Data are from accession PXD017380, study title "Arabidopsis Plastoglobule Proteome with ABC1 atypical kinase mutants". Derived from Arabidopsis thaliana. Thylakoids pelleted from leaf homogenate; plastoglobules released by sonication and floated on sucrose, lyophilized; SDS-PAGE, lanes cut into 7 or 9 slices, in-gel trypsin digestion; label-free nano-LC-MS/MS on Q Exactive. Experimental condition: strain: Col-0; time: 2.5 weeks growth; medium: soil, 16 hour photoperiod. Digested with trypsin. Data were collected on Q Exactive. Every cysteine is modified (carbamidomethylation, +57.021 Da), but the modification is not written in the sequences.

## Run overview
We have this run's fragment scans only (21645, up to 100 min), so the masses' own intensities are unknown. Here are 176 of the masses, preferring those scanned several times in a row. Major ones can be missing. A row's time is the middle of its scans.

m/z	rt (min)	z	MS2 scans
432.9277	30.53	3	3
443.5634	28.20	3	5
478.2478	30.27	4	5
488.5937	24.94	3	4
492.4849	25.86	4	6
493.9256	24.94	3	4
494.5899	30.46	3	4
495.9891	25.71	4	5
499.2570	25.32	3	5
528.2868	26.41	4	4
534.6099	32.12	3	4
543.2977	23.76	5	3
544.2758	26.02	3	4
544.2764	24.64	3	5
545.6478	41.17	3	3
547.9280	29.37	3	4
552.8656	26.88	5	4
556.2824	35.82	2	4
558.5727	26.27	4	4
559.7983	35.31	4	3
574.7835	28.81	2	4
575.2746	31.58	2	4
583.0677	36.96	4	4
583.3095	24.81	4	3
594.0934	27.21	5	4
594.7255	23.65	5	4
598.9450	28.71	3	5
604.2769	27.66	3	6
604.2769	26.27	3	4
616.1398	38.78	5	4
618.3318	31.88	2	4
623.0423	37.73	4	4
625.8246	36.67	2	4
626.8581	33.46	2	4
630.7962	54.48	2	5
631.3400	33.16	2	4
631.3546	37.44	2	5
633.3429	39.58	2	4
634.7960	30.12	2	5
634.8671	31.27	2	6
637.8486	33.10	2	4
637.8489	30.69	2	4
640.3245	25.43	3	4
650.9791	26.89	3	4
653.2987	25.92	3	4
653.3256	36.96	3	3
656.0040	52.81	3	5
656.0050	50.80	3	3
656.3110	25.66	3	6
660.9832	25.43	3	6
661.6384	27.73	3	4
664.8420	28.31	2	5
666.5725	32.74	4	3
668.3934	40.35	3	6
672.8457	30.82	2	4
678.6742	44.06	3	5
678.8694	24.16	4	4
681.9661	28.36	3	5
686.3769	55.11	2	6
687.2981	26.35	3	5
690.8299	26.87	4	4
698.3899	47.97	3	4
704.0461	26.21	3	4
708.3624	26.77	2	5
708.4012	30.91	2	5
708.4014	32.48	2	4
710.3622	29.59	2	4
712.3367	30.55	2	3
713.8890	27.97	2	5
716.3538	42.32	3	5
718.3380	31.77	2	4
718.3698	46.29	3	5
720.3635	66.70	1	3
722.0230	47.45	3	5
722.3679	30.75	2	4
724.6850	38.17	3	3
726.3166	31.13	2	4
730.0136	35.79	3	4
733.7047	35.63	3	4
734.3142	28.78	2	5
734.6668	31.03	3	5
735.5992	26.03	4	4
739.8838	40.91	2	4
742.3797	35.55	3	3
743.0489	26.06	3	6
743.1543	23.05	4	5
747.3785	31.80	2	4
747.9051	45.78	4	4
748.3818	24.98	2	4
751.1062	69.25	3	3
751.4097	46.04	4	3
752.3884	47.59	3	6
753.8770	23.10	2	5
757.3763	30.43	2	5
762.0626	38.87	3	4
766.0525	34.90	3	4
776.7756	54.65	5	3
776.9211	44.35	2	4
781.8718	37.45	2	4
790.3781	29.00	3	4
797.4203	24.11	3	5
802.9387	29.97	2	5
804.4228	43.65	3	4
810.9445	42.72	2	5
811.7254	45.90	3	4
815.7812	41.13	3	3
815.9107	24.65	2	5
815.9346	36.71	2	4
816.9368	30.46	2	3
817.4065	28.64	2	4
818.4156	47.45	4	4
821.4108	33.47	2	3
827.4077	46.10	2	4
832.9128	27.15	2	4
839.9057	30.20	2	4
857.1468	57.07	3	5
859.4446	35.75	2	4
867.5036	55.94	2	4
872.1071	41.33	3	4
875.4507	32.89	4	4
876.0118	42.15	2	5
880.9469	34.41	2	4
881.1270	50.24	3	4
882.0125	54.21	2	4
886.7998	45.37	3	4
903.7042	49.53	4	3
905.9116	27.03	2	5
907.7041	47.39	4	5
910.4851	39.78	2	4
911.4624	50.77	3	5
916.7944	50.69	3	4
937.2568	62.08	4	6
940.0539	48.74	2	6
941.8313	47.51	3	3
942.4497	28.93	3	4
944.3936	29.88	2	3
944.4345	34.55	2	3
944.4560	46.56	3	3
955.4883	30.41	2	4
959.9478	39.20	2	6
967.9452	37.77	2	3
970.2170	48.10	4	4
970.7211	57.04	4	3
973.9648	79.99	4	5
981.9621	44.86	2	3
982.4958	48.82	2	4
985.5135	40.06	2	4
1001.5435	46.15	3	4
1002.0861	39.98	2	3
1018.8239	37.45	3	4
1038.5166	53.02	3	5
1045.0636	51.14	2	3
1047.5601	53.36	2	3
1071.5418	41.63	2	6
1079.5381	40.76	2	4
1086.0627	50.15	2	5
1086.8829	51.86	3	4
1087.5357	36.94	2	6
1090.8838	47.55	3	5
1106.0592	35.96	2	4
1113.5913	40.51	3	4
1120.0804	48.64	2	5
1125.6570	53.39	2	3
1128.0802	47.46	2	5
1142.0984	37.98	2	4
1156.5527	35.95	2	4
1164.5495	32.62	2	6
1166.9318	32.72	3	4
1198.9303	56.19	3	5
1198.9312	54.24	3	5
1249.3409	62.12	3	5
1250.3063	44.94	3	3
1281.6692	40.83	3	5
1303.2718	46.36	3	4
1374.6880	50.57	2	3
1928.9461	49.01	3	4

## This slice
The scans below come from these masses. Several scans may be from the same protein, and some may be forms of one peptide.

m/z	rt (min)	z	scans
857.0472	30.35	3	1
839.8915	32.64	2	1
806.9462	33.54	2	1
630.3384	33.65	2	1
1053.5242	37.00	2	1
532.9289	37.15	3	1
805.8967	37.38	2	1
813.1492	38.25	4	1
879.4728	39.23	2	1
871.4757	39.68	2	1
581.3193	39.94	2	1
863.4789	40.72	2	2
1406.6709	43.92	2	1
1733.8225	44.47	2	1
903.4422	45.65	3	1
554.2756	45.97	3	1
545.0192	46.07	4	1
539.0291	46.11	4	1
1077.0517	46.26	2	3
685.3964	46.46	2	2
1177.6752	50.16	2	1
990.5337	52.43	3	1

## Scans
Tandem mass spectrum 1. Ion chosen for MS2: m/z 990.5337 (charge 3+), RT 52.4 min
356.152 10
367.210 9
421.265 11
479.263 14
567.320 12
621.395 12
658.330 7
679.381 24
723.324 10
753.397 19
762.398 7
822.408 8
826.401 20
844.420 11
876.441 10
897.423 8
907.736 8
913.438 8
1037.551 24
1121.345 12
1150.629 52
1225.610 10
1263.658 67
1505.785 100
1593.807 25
Peak identities:
567.320	y5+
1037.551	y9+
1150.629	y10+ +I
1505.785	y13+ +PEE
753.397	y13++
844.420	b9+
826.401	b9-H2O+
621.395	int(PPLIIS)
Peptide call: VAGDGILMSPPLIISPEEIDELISIYGK
Certainty: low, 60%
From: Gamma-aminobutyrate transaminase POP2, mitochondrial (POP2, Q94CE5), if the peptide is right

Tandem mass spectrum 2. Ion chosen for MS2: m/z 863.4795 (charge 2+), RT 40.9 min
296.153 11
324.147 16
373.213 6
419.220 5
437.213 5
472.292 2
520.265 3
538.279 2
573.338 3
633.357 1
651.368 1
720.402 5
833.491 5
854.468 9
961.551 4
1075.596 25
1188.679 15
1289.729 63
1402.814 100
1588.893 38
Peak identities:
472.292	y4+
573.338	y5+ +T
720.402	y6+ +F
833.491	y7+ +L
961.551	y8+ +Q
1075.596	y9+ +N
1188.679	y10+ +I
1289.729	y11+ +T
1402.814	y12+ +I
1588.893	y13+ +W
324.147	b2+ +HW
538.279	b4+ +IT
651.368	b5+ +I
419.220	b3-H2O+
520.265	b4-H2O+
633.357	b5-H2O+
296.153	a2+
854.468	precursor-H2O++
Peptide call: HWITINQLFTVPTR
Certainty: high, 99%
From: Myrosinase 2 (TGG2, Q9C5C2)

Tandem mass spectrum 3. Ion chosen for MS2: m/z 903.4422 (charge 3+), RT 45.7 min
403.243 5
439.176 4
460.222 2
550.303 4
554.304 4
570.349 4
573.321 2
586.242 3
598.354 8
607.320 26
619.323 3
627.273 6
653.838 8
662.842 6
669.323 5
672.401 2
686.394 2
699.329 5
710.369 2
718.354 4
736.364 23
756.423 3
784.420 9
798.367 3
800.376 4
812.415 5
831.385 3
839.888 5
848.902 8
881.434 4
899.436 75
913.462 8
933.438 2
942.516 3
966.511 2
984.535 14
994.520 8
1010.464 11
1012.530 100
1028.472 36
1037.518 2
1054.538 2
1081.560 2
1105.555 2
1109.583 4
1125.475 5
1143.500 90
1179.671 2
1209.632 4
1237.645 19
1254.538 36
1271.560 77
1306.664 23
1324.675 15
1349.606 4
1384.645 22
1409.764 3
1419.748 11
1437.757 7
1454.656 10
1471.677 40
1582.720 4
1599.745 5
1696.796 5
Peak identities:
550.303	y4+
607.320	y5+ +G
736.364	y6+ +E
1028.472	y8+ +EY
1143.500	y9+ +D
1271.560	y10+ +Q
1384.645	y11+ +L
1471.677	y12+ +S
1599.745	y13+ +Q
800.376	y13++
1696.796	y14+ +P
848.902	y14++
784.420	b6+
899.436	b7+ +D
1012.530	b8+ +L
1109.583	b9+ +P
1237.645	b10+ +Q
619.323	b10++
1324.675	b11+ +S
662.842	b11++
1437.757	b12+ +L
718.354	y6-H2O+
1010.464	y8-H2O+
1254.538	y10-NH3+
627.273	y10-H2O++
1454.656	y12-NH3+
1582.720	y13-NH3+
839.888	y14-H2O++
881.434	b7-H2O+
994.520	b8-H2O+
1306.664	b11-H2O+
653.838	b11-H2O++
1419.748	b12-H2O+
710.369	b12-H2O++
756.423	a6+
984.535	a8+
1409.764	a12+
439.176	int(HWD)
586.242	int(FHWD)
669.323	int(PQSLQD)
Peptide call: VTLFHWDLPQSLQDEYEGFLDR
Certainty: high, 99%
From: Myrosinase 2 (TGG2, Q9C5C2)

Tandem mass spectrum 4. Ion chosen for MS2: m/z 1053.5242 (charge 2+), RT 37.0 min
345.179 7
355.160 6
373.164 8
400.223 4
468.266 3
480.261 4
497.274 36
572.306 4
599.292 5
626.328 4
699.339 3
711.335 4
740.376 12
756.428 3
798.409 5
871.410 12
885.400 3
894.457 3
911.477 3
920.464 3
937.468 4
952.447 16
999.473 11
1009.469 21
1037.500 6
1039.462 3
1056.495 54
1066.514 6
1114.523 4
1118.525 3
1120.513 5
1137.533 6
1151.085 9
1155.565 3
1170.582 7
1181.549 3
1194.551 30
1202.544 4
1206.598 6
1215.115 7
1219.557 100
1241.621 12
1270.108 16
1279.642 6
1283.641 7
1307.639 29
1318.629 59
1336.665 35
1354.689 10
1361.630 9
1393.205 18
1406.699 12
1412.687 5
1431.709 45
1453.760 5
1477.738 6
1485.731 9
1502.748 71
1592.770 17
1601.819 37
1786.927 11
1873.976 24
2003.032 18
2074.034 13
Peak identities:
952.447	y8+
1009.469	y9+ +G
1137.533	y10+ +Q
1194.551	y11+ +G
1307.639	y12+ +L
1406.699	y13+ +V
1477.738	y14+ +A
1592.770	y15+ +D
699.339	b7+
798.409	b8+ +V
911.477	b9+ +L
1120.513	y10-NH3+
894.457	b9-NH3+
1431.709	b15-NH3+
Peptide call: AQAEIDAVLGQGPPTYESMK selected as M+1
Certainty: fairly high, 90%
From: Cytochrome P450 97B3, chloroplastic (CYP97B3, O23365)

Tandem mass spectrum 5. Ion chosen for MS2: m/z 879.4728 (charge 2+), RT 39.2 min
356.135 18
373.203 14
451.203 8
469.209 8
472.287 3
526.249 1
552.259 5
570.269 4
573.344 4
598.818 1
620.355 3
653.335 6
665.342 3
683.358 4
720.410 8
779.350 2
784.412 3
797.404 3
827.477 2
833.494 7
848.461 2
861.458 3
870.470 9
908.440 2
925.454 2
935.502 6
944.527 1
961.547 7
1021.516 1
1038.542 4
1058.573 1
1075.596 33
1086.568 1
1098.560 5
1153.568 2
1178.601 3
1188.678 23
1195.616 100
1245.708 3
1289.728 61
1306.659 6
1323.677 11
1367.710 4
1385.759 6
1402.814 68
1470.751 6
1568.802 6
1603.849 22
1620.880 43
Against scan 2, the neutral mass is about 31.99 Da heavier. Recurring here: that scan's y5+, y6+, y7+, y8+, y9+, y10+, y11+ and y12+. Shifted by that mass: that scan's b2+ to 356.135, b4+ to 570.269, b5+ to 683.358, y13+ to 1620.880.
Peak identities:
472.287	y4+
573.344	y5+ +T
720.410	y6+ +F
833.494	y7+ +L
961.547	y8+ +Q
1075.596	y9+ +N
1188.678	y10+ +I
1289.728	y11+ +T
1402.814	y12+ +I
1620.880	y13+ +W(+31.99)
356.135	b2+ +HW(+31.99)
570.269	b4+ +IT
683.358	b5+ +I
797.404	b6+ +N
925.454	b7+ +Q
1038.542	b8+ +L
944.527	y8-NH3+
1058.573	y9-NH3+
1385.759	y12-NH3+
1603.849	y13-NH3+
451.203	b3-H2O+
552.259	b4-H2O+
665.342	b5-H2O+
908.440	b7-NH3+
1021.516	b8-NH3+
1367.710	b11-H2O+
870.470	precursor-H2O++
Peptide call: HW(+31.99)ITINQLFTVPTR
Certainty: fairly high, 90%
From: Myrosinase 2 (TGG2, Q9C5C2)

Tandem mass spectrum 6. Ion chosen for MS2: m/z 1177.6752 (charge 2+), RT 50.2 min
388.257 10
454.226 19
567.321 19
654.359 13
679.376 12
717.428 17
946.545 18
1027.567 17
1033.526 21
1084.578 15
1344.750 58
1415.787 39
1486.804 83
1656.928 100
Peak identities:
388.257	y4+
1344.750	y14+
1415.787	y15+ +A
1656.928	y18+ +GLA
454.226	b5-H2O+
Peptide call: AAELSILGLAAGTLQGSLSNVLAGK
Certainty: low, 60%
From: Protein RETICULATA-RELATED 1, chloroplastic (AN1_LOCUS23219, A0A654G4D5), if the peptide is right

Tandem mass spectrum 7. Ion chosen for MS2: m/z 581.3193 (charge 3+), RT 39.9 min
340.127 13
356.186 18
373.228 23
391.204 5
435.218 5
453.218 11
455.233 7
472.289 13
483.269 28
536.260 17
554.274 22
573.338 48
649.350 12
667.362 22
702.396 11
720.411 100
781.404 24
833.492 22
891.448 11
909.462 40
Against scan 2, the neutral mass is about 15.99 Da heavier. Shared peaks include that scan's y4+, y5+, y6+ and y7+. Moved by the same mass: scan 2's b4+ to 554.274, b5+ to 667.362.
Peak identities:
472.289	y4+
573.338	y5+ +T
720.411	y6+ +F
833.492	y7+ +L
554.274	b4+
667.362	b5+ +I
781.404	b6+ +N
391.204	b6++
909.462	b7+ +Q
455.233	b7++
702.396	y6-H2O+
435.218	b3-H2O+
536.260	b4-H2O+
649.350	b5-H2O+
891.448	b7-H2O+
Peptide call: HW(+15.99)ITINQLFTVPTR
Certainty: low, 55%
Runners-up: H(+15.99)WITINQLFTVPTR (very low, 20%)
From: Myrosinase 2 (TGG2, Q9C5C2), if the peptide is right

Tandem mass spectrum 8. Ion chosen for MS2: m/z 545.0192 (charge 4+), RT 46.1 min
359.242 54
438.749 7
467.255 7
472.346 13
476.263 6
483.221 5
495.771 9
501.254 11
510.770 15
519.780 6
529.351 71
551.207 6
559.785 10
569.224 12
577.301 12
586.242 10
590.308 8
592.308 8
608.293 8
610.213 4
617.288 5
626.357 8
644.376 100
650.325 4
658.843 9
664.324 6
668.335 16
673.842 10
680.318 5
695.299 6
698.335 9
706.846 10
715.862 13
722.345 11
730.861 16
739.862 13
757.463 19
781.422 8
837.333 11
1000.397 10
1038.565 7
Peak identities:
359.242	y3+ +IAR
529.351	y5+ +GL
668.335	y6+ +D(+23.96)
781.422	y7+ +I
476.263	y9++ +GL
1038.565	y10+ +S
519.780	y10++
739.862	y13++ +NYY
586.242	b6+
650.325	y6-H2O+
438.749	y8-H2O++
467.255	y9-H2O++
510.770	y10-H2O++
592.308	y11-H2O++
673.842	y12-H2O++
730.861	y13-H2O++
569.224	b6-NH3+
Peptide call: GINEDGINYYSGLIDGLIAR + an aluminium ion in place of three protons (+23.958 Da) (site open)
Certainty: low, 40%
From: Myrosinase 2 (TGG2, Q9C5C2), if the peptide is right

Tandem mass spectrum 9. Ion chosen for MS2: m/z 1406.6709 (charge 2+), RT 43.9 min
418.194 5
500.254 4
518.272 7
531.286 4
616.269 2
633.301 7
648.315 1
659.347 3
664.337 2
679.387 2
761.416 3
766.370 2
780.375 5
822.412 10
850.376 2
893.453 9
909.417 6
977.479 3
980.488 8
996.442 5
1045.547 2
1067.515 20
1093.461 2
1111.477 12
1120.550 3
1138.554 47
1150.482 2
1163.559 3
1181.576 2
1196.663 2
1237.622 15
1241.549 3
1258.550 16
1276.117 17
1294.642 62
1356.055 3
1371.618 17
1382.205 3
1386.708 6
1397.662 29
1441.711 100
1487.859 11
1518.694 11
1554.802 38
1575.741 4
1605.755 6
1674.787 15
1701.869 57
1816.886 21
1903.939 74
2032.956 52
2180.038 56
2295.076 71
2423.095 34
Peak identities:
531.286	y5+
659.347	y6+ +Q
822.412	y7+ +Y
893.453	y8+ +A
980.488	y9+ +S
1067.515	y10+ +S
1138.554	y11+ +A
1237.622	y12+ +V
1294.642	y13+ +G
1441.711	y14+ +F
1554.802	y15+ +I
1701.869	y16+ +F
1816.886	y17+ +D
1903.939	y18+ +S
2032.956	y19+ +E
2180.038	y20+ +F
2295.076	y21+ +D
2423.095	y22+ +Q
1276.117	y23++ +K
518.272	b4+
633.301	b5+ +D
780.375	b6+ +F
909.417	b7+ +E
996.442	b8+ +S
1111.477	b9+ +D
1258.550	b10+ +F
1371.618	b11+ +I
1518.694	b12+ +F
1575.741	b13+ +G
1674.787	b14+ +V
1120.550	y11-H2O+
500.254	b4-H2O+
616.269	b5-NH3+
1093.461	b9-H2O+
1397.662	precursor-H2O++
Peptide call: FNKQDFESDFIFGVASSAYQIEGGR
Certainty: high, 99%
From: Myrosinase 2 (TGG2, Q9C5C2)

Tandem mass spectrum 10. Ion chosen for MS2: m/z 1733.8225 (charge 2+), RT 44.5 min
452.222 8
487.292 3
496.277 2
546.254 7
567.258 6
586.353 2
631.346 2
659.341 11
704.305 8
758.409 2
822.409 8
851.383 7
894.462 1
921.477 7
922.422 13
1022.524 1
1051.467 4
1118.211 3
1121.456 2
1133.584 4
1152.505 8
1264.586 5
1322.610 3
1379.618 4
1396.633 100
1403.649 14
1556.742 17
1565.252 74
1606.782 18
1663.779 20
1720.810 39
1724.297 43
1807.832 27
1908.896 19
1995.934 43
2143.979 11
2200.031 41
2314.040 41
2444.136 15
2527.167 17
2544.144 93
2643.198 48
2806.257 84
Peak identities:
452.222	y3+ +YNR
567.258	y4+ +D
704.305	y5+ +H
851.383	y6+ +F
922.422	y7+ +A
1051.467	y8+ +E
1152.505	y9+ +T
1396.633	y11+ +PF
1606.782	y13+ +PI
1663.779	y14+ +G
1720.810	y15+ +G
1807.832	y16+ +S
1908.896	y17+ +T
1995.934	y18+ +S
2200.031	y20+ +GF
2314.040	y21+ +N
2544.144	y23+ +TE
2643.198	y24+ +V
2806.257	y25+ +Y
1403.649	y25++
1565.252	y28++ +PLI
546.254	b5+
659.341	b6+ +I
822.409	b7+ +Y
921.477	b8+ +V
1022.524	b9+ +T
1322.610	b12+ +ENG
1556.742	b14+ +FS
1379.618	y11-NH3+
631.346	a6+
1724.297	precursor-NH3++
487.292	int(PLIY)
Peptide call: YGDPLIYVTENGFSTSGGPIPFTEAFHDYNR selected as M+2
Certainty: high, 99%
From: Myrosinase 2 (TGG2, Q9C5C2)

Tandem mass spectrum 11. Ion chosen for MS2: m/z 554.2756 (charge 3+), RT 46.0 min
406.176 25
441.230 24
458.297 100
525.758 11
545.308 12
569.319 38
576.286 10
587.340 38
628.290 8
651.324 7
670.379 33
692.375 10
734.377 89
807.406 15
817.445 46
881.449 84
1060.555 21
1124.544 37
Peak identities:
458.297	y4+
587.340	y5+ +E
734.377	y6+ +M(+15.99)
881.449	y7+ +F
441.230	y7++
1124.544	y9+ +GW
670.379	y6-CH4SO+
817.445	y7-CH4SO+
525.758	y8-NH3++
1060.555	y9-CH4SO+
406.176	b3-H2O+
576.286	b5-H2O+
Peptide call: EFFLGWFM(+15.99)EPLTK
Certainty: fairly high, 90%
From: Myrosinase 2 (TGG2, Q9C5C2) (or a close relative)

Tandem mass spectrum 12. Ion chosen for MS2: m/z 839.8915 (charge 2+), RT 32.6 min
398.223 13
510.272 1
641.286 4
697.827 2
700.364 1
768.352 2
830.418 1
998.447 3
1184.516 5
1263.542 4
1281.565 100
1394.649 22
Peak identities:
510.272	y4+
768.352	y6+ +EE
998.447	y8+ +TE
1184.516	y10+ +GE
1281.565	y11+ +P
641.286	y11++
1394.649	y12+ +L
697.827	y12++
398.223	b3+ +FHL
1263.542	y11-H2O+
Peptide call: FHLPGETEEEFSTR
Certainty: fairly high, 90%
From: Gamma-aminobutyrate transaminase POP2, mitochondrial (POP2, Q94CE5)

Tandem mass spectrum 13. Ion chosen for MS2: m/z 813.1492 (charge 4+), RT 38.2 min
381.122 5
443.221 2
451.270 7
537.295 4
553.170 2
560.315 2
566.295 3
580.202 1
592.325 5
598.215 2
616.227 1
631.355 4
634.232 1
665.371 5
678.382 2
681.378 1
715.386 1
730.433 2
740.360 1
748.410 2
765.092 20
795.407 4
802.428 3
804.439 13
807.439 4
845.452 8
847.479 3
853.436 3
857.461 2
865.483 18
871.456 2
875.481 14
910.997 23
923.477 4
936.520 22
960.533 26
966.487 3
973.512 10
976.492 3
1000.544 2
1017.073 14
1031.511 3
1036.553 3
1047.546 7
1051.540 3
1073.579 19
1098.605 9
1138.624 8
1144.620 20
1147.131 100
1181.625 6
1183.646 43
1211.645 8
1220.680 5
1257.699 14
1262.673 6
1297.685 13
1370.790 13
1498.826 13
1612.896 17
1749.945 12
Peak identities:
451.270	y3+ +LYR
566.295	y4+ +D
665.371	y5+ +V
865.483	y7+ +TV
936.520	y8+ +A
1073.579	y9+ +H
537.295	y9++
1144.620	y10+ +A
1257.699	y11+ +L
1370.790	y12+ +L
1498.826	y13+ +Q
1612.896	y14+ +N
1749.945	y15+ +H
875.481	y15++
910.997	y16++ +A
960.533	y17++ +V
1017.073	y18++ +I
678.382	y18+++
1098.605	y19++ +Y
1147.131	y20++ +P
765.092	y20+++
1211.645	y21++ +E
381.122	b3+ +CYG
553.170	b5+ +GD
847.479	y7-H2O+
1138.624	y20-NH3++
681.378	int(PYIVAH)
Peptide call: CYGGDSSTEPYIVAHNQLLAHATVVDLYR
Certainty: high, 99%
From: Myrosinase 2 (TGG2, Q9C5C2)

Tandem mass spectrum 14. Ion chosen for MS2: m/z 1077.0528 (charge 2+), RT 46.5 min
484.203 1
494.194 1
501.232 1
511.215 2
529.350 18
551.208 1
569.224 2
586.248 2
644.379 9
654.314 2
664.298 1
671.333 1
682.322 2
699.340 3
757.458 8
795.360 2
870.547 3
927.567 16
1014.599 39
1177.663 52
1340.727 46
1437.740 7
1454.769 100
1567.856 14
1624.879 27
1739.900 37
Peak identities:
529.350	y5+
644.379	y6+ +D
757.458	y7+ +I
870.547	y8+ +L
927.567	y9+ +G
1014.599	y10+ +S
1177.663	y11+ +Y
1340.727	y12+ +Y
1454.769	y13+ +N
1567.856	y14+ +I
1624.879	y15+ +G
1739.900	y16+ +D
586.248	b6+
699.340	b7+ +I
1437.740	y13-NH3+
511.215	b5-H2O+
569.224	b6-NH3+
795.360	b8-H2O+
Peptide call: GINEDGINYYSGLIDGLIAR
Certainty: high, 99%
From: Myrosinase 2 (TGG2, Q9C5C2)

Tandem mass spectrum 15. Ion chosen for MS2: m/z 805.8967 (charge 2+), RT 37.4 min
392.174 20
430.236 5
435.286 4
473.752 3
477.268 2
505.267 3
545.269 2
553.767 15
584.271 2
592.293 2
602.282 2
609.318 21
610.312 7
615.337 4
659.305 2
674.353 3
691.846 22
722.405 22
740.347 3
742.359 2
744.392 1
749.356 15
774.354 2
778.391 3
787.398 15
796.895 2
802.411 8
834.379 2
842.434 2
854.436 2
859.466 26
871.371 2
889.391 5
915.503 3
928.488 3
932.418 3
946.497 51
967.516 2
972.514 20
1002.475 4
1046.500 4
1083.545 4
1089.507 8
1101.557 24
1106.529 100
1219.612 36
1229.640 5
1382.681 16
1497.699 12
Peak identities:
609.318	y4+
722.405	y5+ +L
859.466	y6+ +H
430.236	y6++
946.497	y7+ +S
473.752	y7++
1106.529	y8+ +C
553.767	y8++
1219.612	y9+ +L
610.312	y9++
1382.681	y10+ +Y
691.846	y10++
1497.699	y11+ +D
749.356	y11++
505.267	b4+
889.391	b7+ +CSH
1002.475	b8+ +L
592.293	y4-NH3+
842.434	y6-NH3+
928.488	y7-H2O+
1089.507	y8-NH3+
740.347	y11-H2O++
871.371	b7-H2O+
796.895	precursor-H2O++
Peptide call: IDYLCSHLCFLR(+14.02)
Certainty: fairly high, 85%
From: Myrosinase 2 (TGG2, Q9C5C2)

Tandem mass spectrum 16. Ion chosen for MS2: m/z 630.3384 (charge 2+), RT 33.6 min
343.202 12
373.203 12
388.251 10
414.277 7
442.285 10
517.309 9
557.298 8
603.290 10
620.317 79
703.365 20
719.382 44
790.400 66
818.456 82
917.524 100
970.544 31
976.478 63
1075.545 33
Peak identities:
388.251	y4+
703.365	y7+ +GEE
790.400	y8+ +S
976.478	y9+ +W
1075.545	y10+ +V
Peptide call: AIVWSGEELGAK
Certainty: fairly high, 90%
From: Elongation factor G, chloroplastic (CPEFG, Q9SI75)

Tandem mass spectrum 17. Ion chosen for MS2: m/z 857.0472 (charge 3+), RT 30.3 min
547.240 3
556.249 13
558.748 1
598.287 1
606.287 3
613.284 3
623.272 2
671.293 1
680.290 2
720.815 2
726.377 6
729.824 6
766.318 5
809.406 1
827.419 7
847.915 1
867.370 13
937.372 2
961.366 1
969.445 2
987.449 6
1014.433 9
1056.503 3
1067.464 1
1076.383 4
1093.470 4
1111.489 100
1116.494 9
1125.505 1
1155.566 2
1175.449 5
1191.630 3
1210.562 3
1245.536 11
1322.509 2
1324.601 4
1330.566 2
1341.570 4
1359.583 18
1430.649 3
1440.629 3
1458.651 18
Peak identities:
606.287	y5+
766.318	y6+ +C
867.370	y7+ +T
1014.433	y8+ +F
1111.489	y9+ +P
556.249	y9++
1210.562	y10+ +V
1324.601	y11+ +N
613.284	b5+
726.377	b6+ +I
827.419	b7+ +T
987.449	b8+ +C
1116.494	b9+ +E
558.748	b9++
1245.536	b10+ +E
623.272	b10++
1359.583	b11+ +N
680.290	b11++
1458.651	b12+ +V
729.824	b12++
1093.470	y9-H2O+
547.240	y9-H2O++
809.406	b7-H2O+
969.445	b8-H2O+
1341.570	b11-H2O+
671.293	b11-H2O++
1440.629	b12-H2O+
720.815	b12-H2O++
1430.649	a12+
Peptide call: KPEEEITCEENVPFTCSQTDR
Certainty: high, 99%
From: Myrosinase 2 (TGG2, Q9C5C2)

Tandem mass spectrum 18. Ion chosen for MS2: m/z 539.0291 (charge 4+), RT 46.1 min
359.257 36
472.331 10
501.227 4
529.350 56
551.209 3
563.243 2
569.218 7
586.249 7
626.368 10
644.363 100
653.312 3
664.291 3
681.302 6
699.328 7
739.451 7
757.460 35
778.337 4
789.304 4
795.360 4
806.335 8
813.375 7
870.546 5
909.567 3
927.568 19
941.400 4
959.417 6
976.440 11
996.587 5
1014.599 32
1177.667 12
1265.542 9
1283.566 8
The same neutral mass as scan 14, in a different charge state and at about the same time. Recurring here: that scan's b6+, b7+, y5+, y7+, y8+, y9+, y10+ and y11+.
Peak identities:
472.331	y4+
529.350	y5+ +G
757.460	y7+ +ID
870.546	y8+ +L
927.568	y9+ +G
1014.599	y10+ +S
1177.667	y11+ +Y
586.249	b6+
699.328	b7+ +I
813.375	b8+ +N
976.440	b9+ +Y
1283.566	b12+ +YSG
626.368	y6-H2O+
739.451	y7-H2O+
909.567	y9-H2O+
996.587	y10-H2O+
569.218	b6-NH3+
795.360	b8-H2O+
959.417	b9-NH3+
1265.542	b12-H2O+
Peptide call: GINEDGINYYSGLIDGLIAR
Certainty: high, 99%
From: Myrosinase 2 (TGG2, Q9C5C2)

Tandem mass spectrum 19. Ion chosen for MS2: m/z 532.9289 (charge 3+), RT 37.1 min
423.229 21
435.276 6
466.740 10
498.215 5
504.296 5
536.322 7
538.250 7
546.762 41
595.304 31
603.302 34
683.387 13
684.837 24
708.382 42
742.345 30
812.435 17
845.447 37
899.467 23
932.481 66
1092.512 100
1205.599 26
Compared with scan 15, this peptide measures about 14.01 Da lighter. Shifted by that mass, divided by the ion's charge: scan 15's y4+ to 595.304, y5+ to 708.382, y6+ to 845.447, y6++ to 423.229, y7+ to 932.481.
Peak identities:
435.276	y3+ +FLR
595.304	y4+ +C
708.382	y5+ +L
845.447	y6+ +H
423.229	y6++
932.481	y7+ +S
466.740	y7++
1092.512	y8+ +C
546.762	y8++
1205.599	y9+ +L
603.302	y9++
684.837	y10++ +Y
742.345	y11++ +D
538.250	y8-NH3++
498.215	int(LCSH)
Peptide call: IDYLCSHLCFLR
Certainty: high, 99%
From: Myrosinase 2 (TGG2, Q9C5C2)

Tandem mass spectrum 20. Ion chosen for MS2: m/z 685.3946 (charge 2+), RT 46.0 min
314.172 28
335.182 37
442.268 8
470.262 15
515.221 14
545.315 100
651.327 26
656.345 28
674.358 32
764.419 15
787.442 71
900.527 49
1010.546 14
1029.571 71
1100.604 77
Peak identities:
545.315	y5+
674.358	y6+ +E
787.442	y7+ +L
900.527	y8+ +I
1029.571	y9+ +E
1100.604	y10+ +A
470.262	b5+
656.345	y6-H2O+
442.268	a5+
314.172	int(LAE)
Peptide call: GVLAEILEPIMGK
Certainty: high, 99%
From: Cytochrome P450 97B3, chloroplastic (CYP97B3, O23365)

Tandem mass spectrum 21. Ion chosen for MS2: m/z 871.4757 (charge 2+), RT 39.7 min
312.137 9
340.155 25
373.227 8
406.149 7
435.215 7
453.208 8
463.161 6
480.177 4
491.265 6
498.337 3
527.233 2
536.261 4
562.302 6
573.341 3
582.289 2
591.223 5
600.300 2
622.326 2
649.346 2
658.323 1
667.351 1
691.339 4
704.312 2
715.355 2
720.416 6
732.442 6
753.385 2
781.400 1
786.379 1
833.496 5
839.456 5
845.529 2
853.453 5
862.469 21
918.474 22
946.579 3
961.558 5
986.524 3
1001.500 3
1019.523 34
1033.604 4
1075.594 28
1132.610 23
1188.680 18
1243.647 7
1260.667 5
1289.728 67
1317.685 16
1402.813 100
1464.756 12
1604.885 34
Relative to scan 2, this peptide measures about 15.99 Da heavier. Recurring here: that scan's y5+, y6+, y7+, y8+, y9+, y10+, y11+ and y12+. Moved by the same mass: that scan's b5+ to 667.351, y13+ to 1604.885.
Peak identities:
373.227	y3+ +PTR
573.341	y5+ +TV
720.416	y6+ +F
833.496	y7+ +L
961.558	y8+ +Q
1075.594	y9+ +N
1188.680	y10+ +I
1289.728	y11+ +T
1402.813	y12+ +I
1604.885	y13+ +W(+15.99)
667.351	b5+
781.400	b6+ +N
435.215	b3-H2O+
536.261	b4-H2O+
649.346	b5-H2O+
862.469	precursor-H2O++
Peptide call: HW(+15.99)ITINQLFTVPTR
Certainty: medium, 75%
From: Myrosinase 2 (TGG2, Q9C5C2), if the peptide is right

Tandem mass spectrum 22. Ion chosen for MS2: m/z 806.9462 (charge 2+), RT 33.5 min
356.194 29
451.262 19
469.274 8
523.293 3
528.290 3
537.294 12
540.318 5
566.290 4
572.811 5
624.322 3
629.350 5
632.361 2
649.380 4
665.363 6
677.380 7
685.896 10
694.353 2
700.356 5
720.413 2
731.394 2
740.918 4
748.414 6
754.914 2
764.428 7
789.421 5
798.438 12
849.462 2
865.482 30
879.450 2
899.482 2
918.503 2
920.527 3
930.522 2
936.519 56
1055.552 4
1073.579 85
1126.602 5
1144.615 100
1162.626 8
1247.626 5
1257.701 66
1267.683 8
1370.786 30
Against scan 13, the neutral mass is about 1636.69 Da lighter. Recurring here: that scan's y5+, y7+, y8+, y9+, y9++, y10+, y11+ and y12+.
Peak identities:
566.290	y4+
665.363	y5+ +V
764.428	y6+ +V
865.482	y7+ +T
936.519	y8+ +A
1073.579	y9+ +H
537.294	y9++
1144.615	y10+ +A
572.811	y10++
1257.701	y11+ +L
629.350	y11++
1370.786	y12+ +L
685.896	y12++
356.194	b3+ +NQL
540.318	b5+ +LA
677.380	b6+ +H
748.414	b7+ +A
849.462	b8+ +T
1162.626	b11+ +VVD
918.503	y8-H2O+
528.290	y9-H2O++
1126.602	y10-H2O+
740.918	y13-H2O++
523.293	b5-NH3+
930.522	b9-H2O+
649.380	a6+
798.438	precursor-NH3++
Peptide call: NQLLAHATVVDLYR
Certainty: high, 99%
From: Myrosinase 2 (TGG2, Q9C5C2)

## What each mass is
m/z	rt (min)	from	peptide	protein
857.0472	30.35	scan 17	KPEEEITCEENVPFTCSQTDR	TGG2
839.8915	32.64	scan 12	FHLPGETEEEFSTR	POP2
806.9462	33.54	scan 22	NQLLAHATVVDLYR	TGG2
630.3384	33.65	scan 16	AIVWSGEELGAK	CPEFG
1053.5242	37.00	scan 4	AQAEIDAVLGQGPPTYESMK selected as M+1	CYP97B3
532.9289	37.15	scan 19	IDYLCSHLCFLR	TGG2
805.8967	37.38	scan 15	IDYLCSHLCFLR(+14.02)	TGG2
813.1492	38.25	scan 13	CYGGDSSTEPYIVAHNQLLAHATVVDLYR	TGG2
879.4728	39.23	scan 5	HW(+31.99)ITINQLFTVPTR	TGG2
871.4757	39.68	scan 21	HW(+15.99)ITINQLFTVPTR (uncertain)	TGG2, if the peptide is right
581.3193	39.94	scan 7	HW(+15.99)ITINQLFTVPTR (uncertain)	TGG2, if the peptide is right
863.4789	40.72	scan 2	HWITINQLFTVPTR	TGG2
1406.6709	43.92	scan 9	FNKQDFESDFIFGVASSAYQIEGGR	TGG2
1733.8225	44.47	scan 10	YGDPLIYVTENGFSTSGGPIPFTEAFHDYNR selected as M+2	TGG2
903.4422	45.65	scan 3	VTLFHWDLPQSLQDEYEGFLDR	TGG2
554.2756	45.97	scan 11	EFFLGWFM(+15.99)EPLTK	TGG2 (or a close relative)
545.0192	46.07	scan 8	GINEDGINYYSGLIDGLIAR plus an aluminium ion in place of three protons (+23.958 Da), site not determined (only a guess)	TGG2, if the peptide is right
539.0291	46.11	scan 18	GINEDGINYYSGLIDGLIAR	TGG2
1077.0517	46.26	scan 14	GINEDGINYYSGLIDGLIAR	TGG2
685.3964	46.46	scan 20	GVLAEILEPIMGK	CYP97B3
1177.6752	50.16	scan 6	AAELSILGLAAGTLQGSLSNVLAGK (uncertain)	Protein RETICULATA-RELATED 1, chloroplastic (A0A654G4D5), if the peptide is right
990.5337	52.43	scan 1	VAGDGILMSPPLIISPEEIDELISIYGK (uncertain)	POP2, if the peptide is right

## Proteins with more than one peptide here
- Scans 2, 3, 5, 9, 10, 11, 13, 14, 15, 17, 18, 19 and 22: 10 peptides of Myrosinase 2 (TGG2, Q9C5C2). These scans cover residues 29-74, 142-161, 167-188, 211-224, 244-272, 309-321 and 421-463 of its 547 residues. 1 of the peptides could also come from a close relative. Scans 7, 8 and 21 may belong here too.
- Scans 4 and 20: 2 peptides of Cytochrome P450 97B3, chloroplastic (CYP97B3, O23365). These scans cover residues 146-158 and 385-404 of its 580 residues.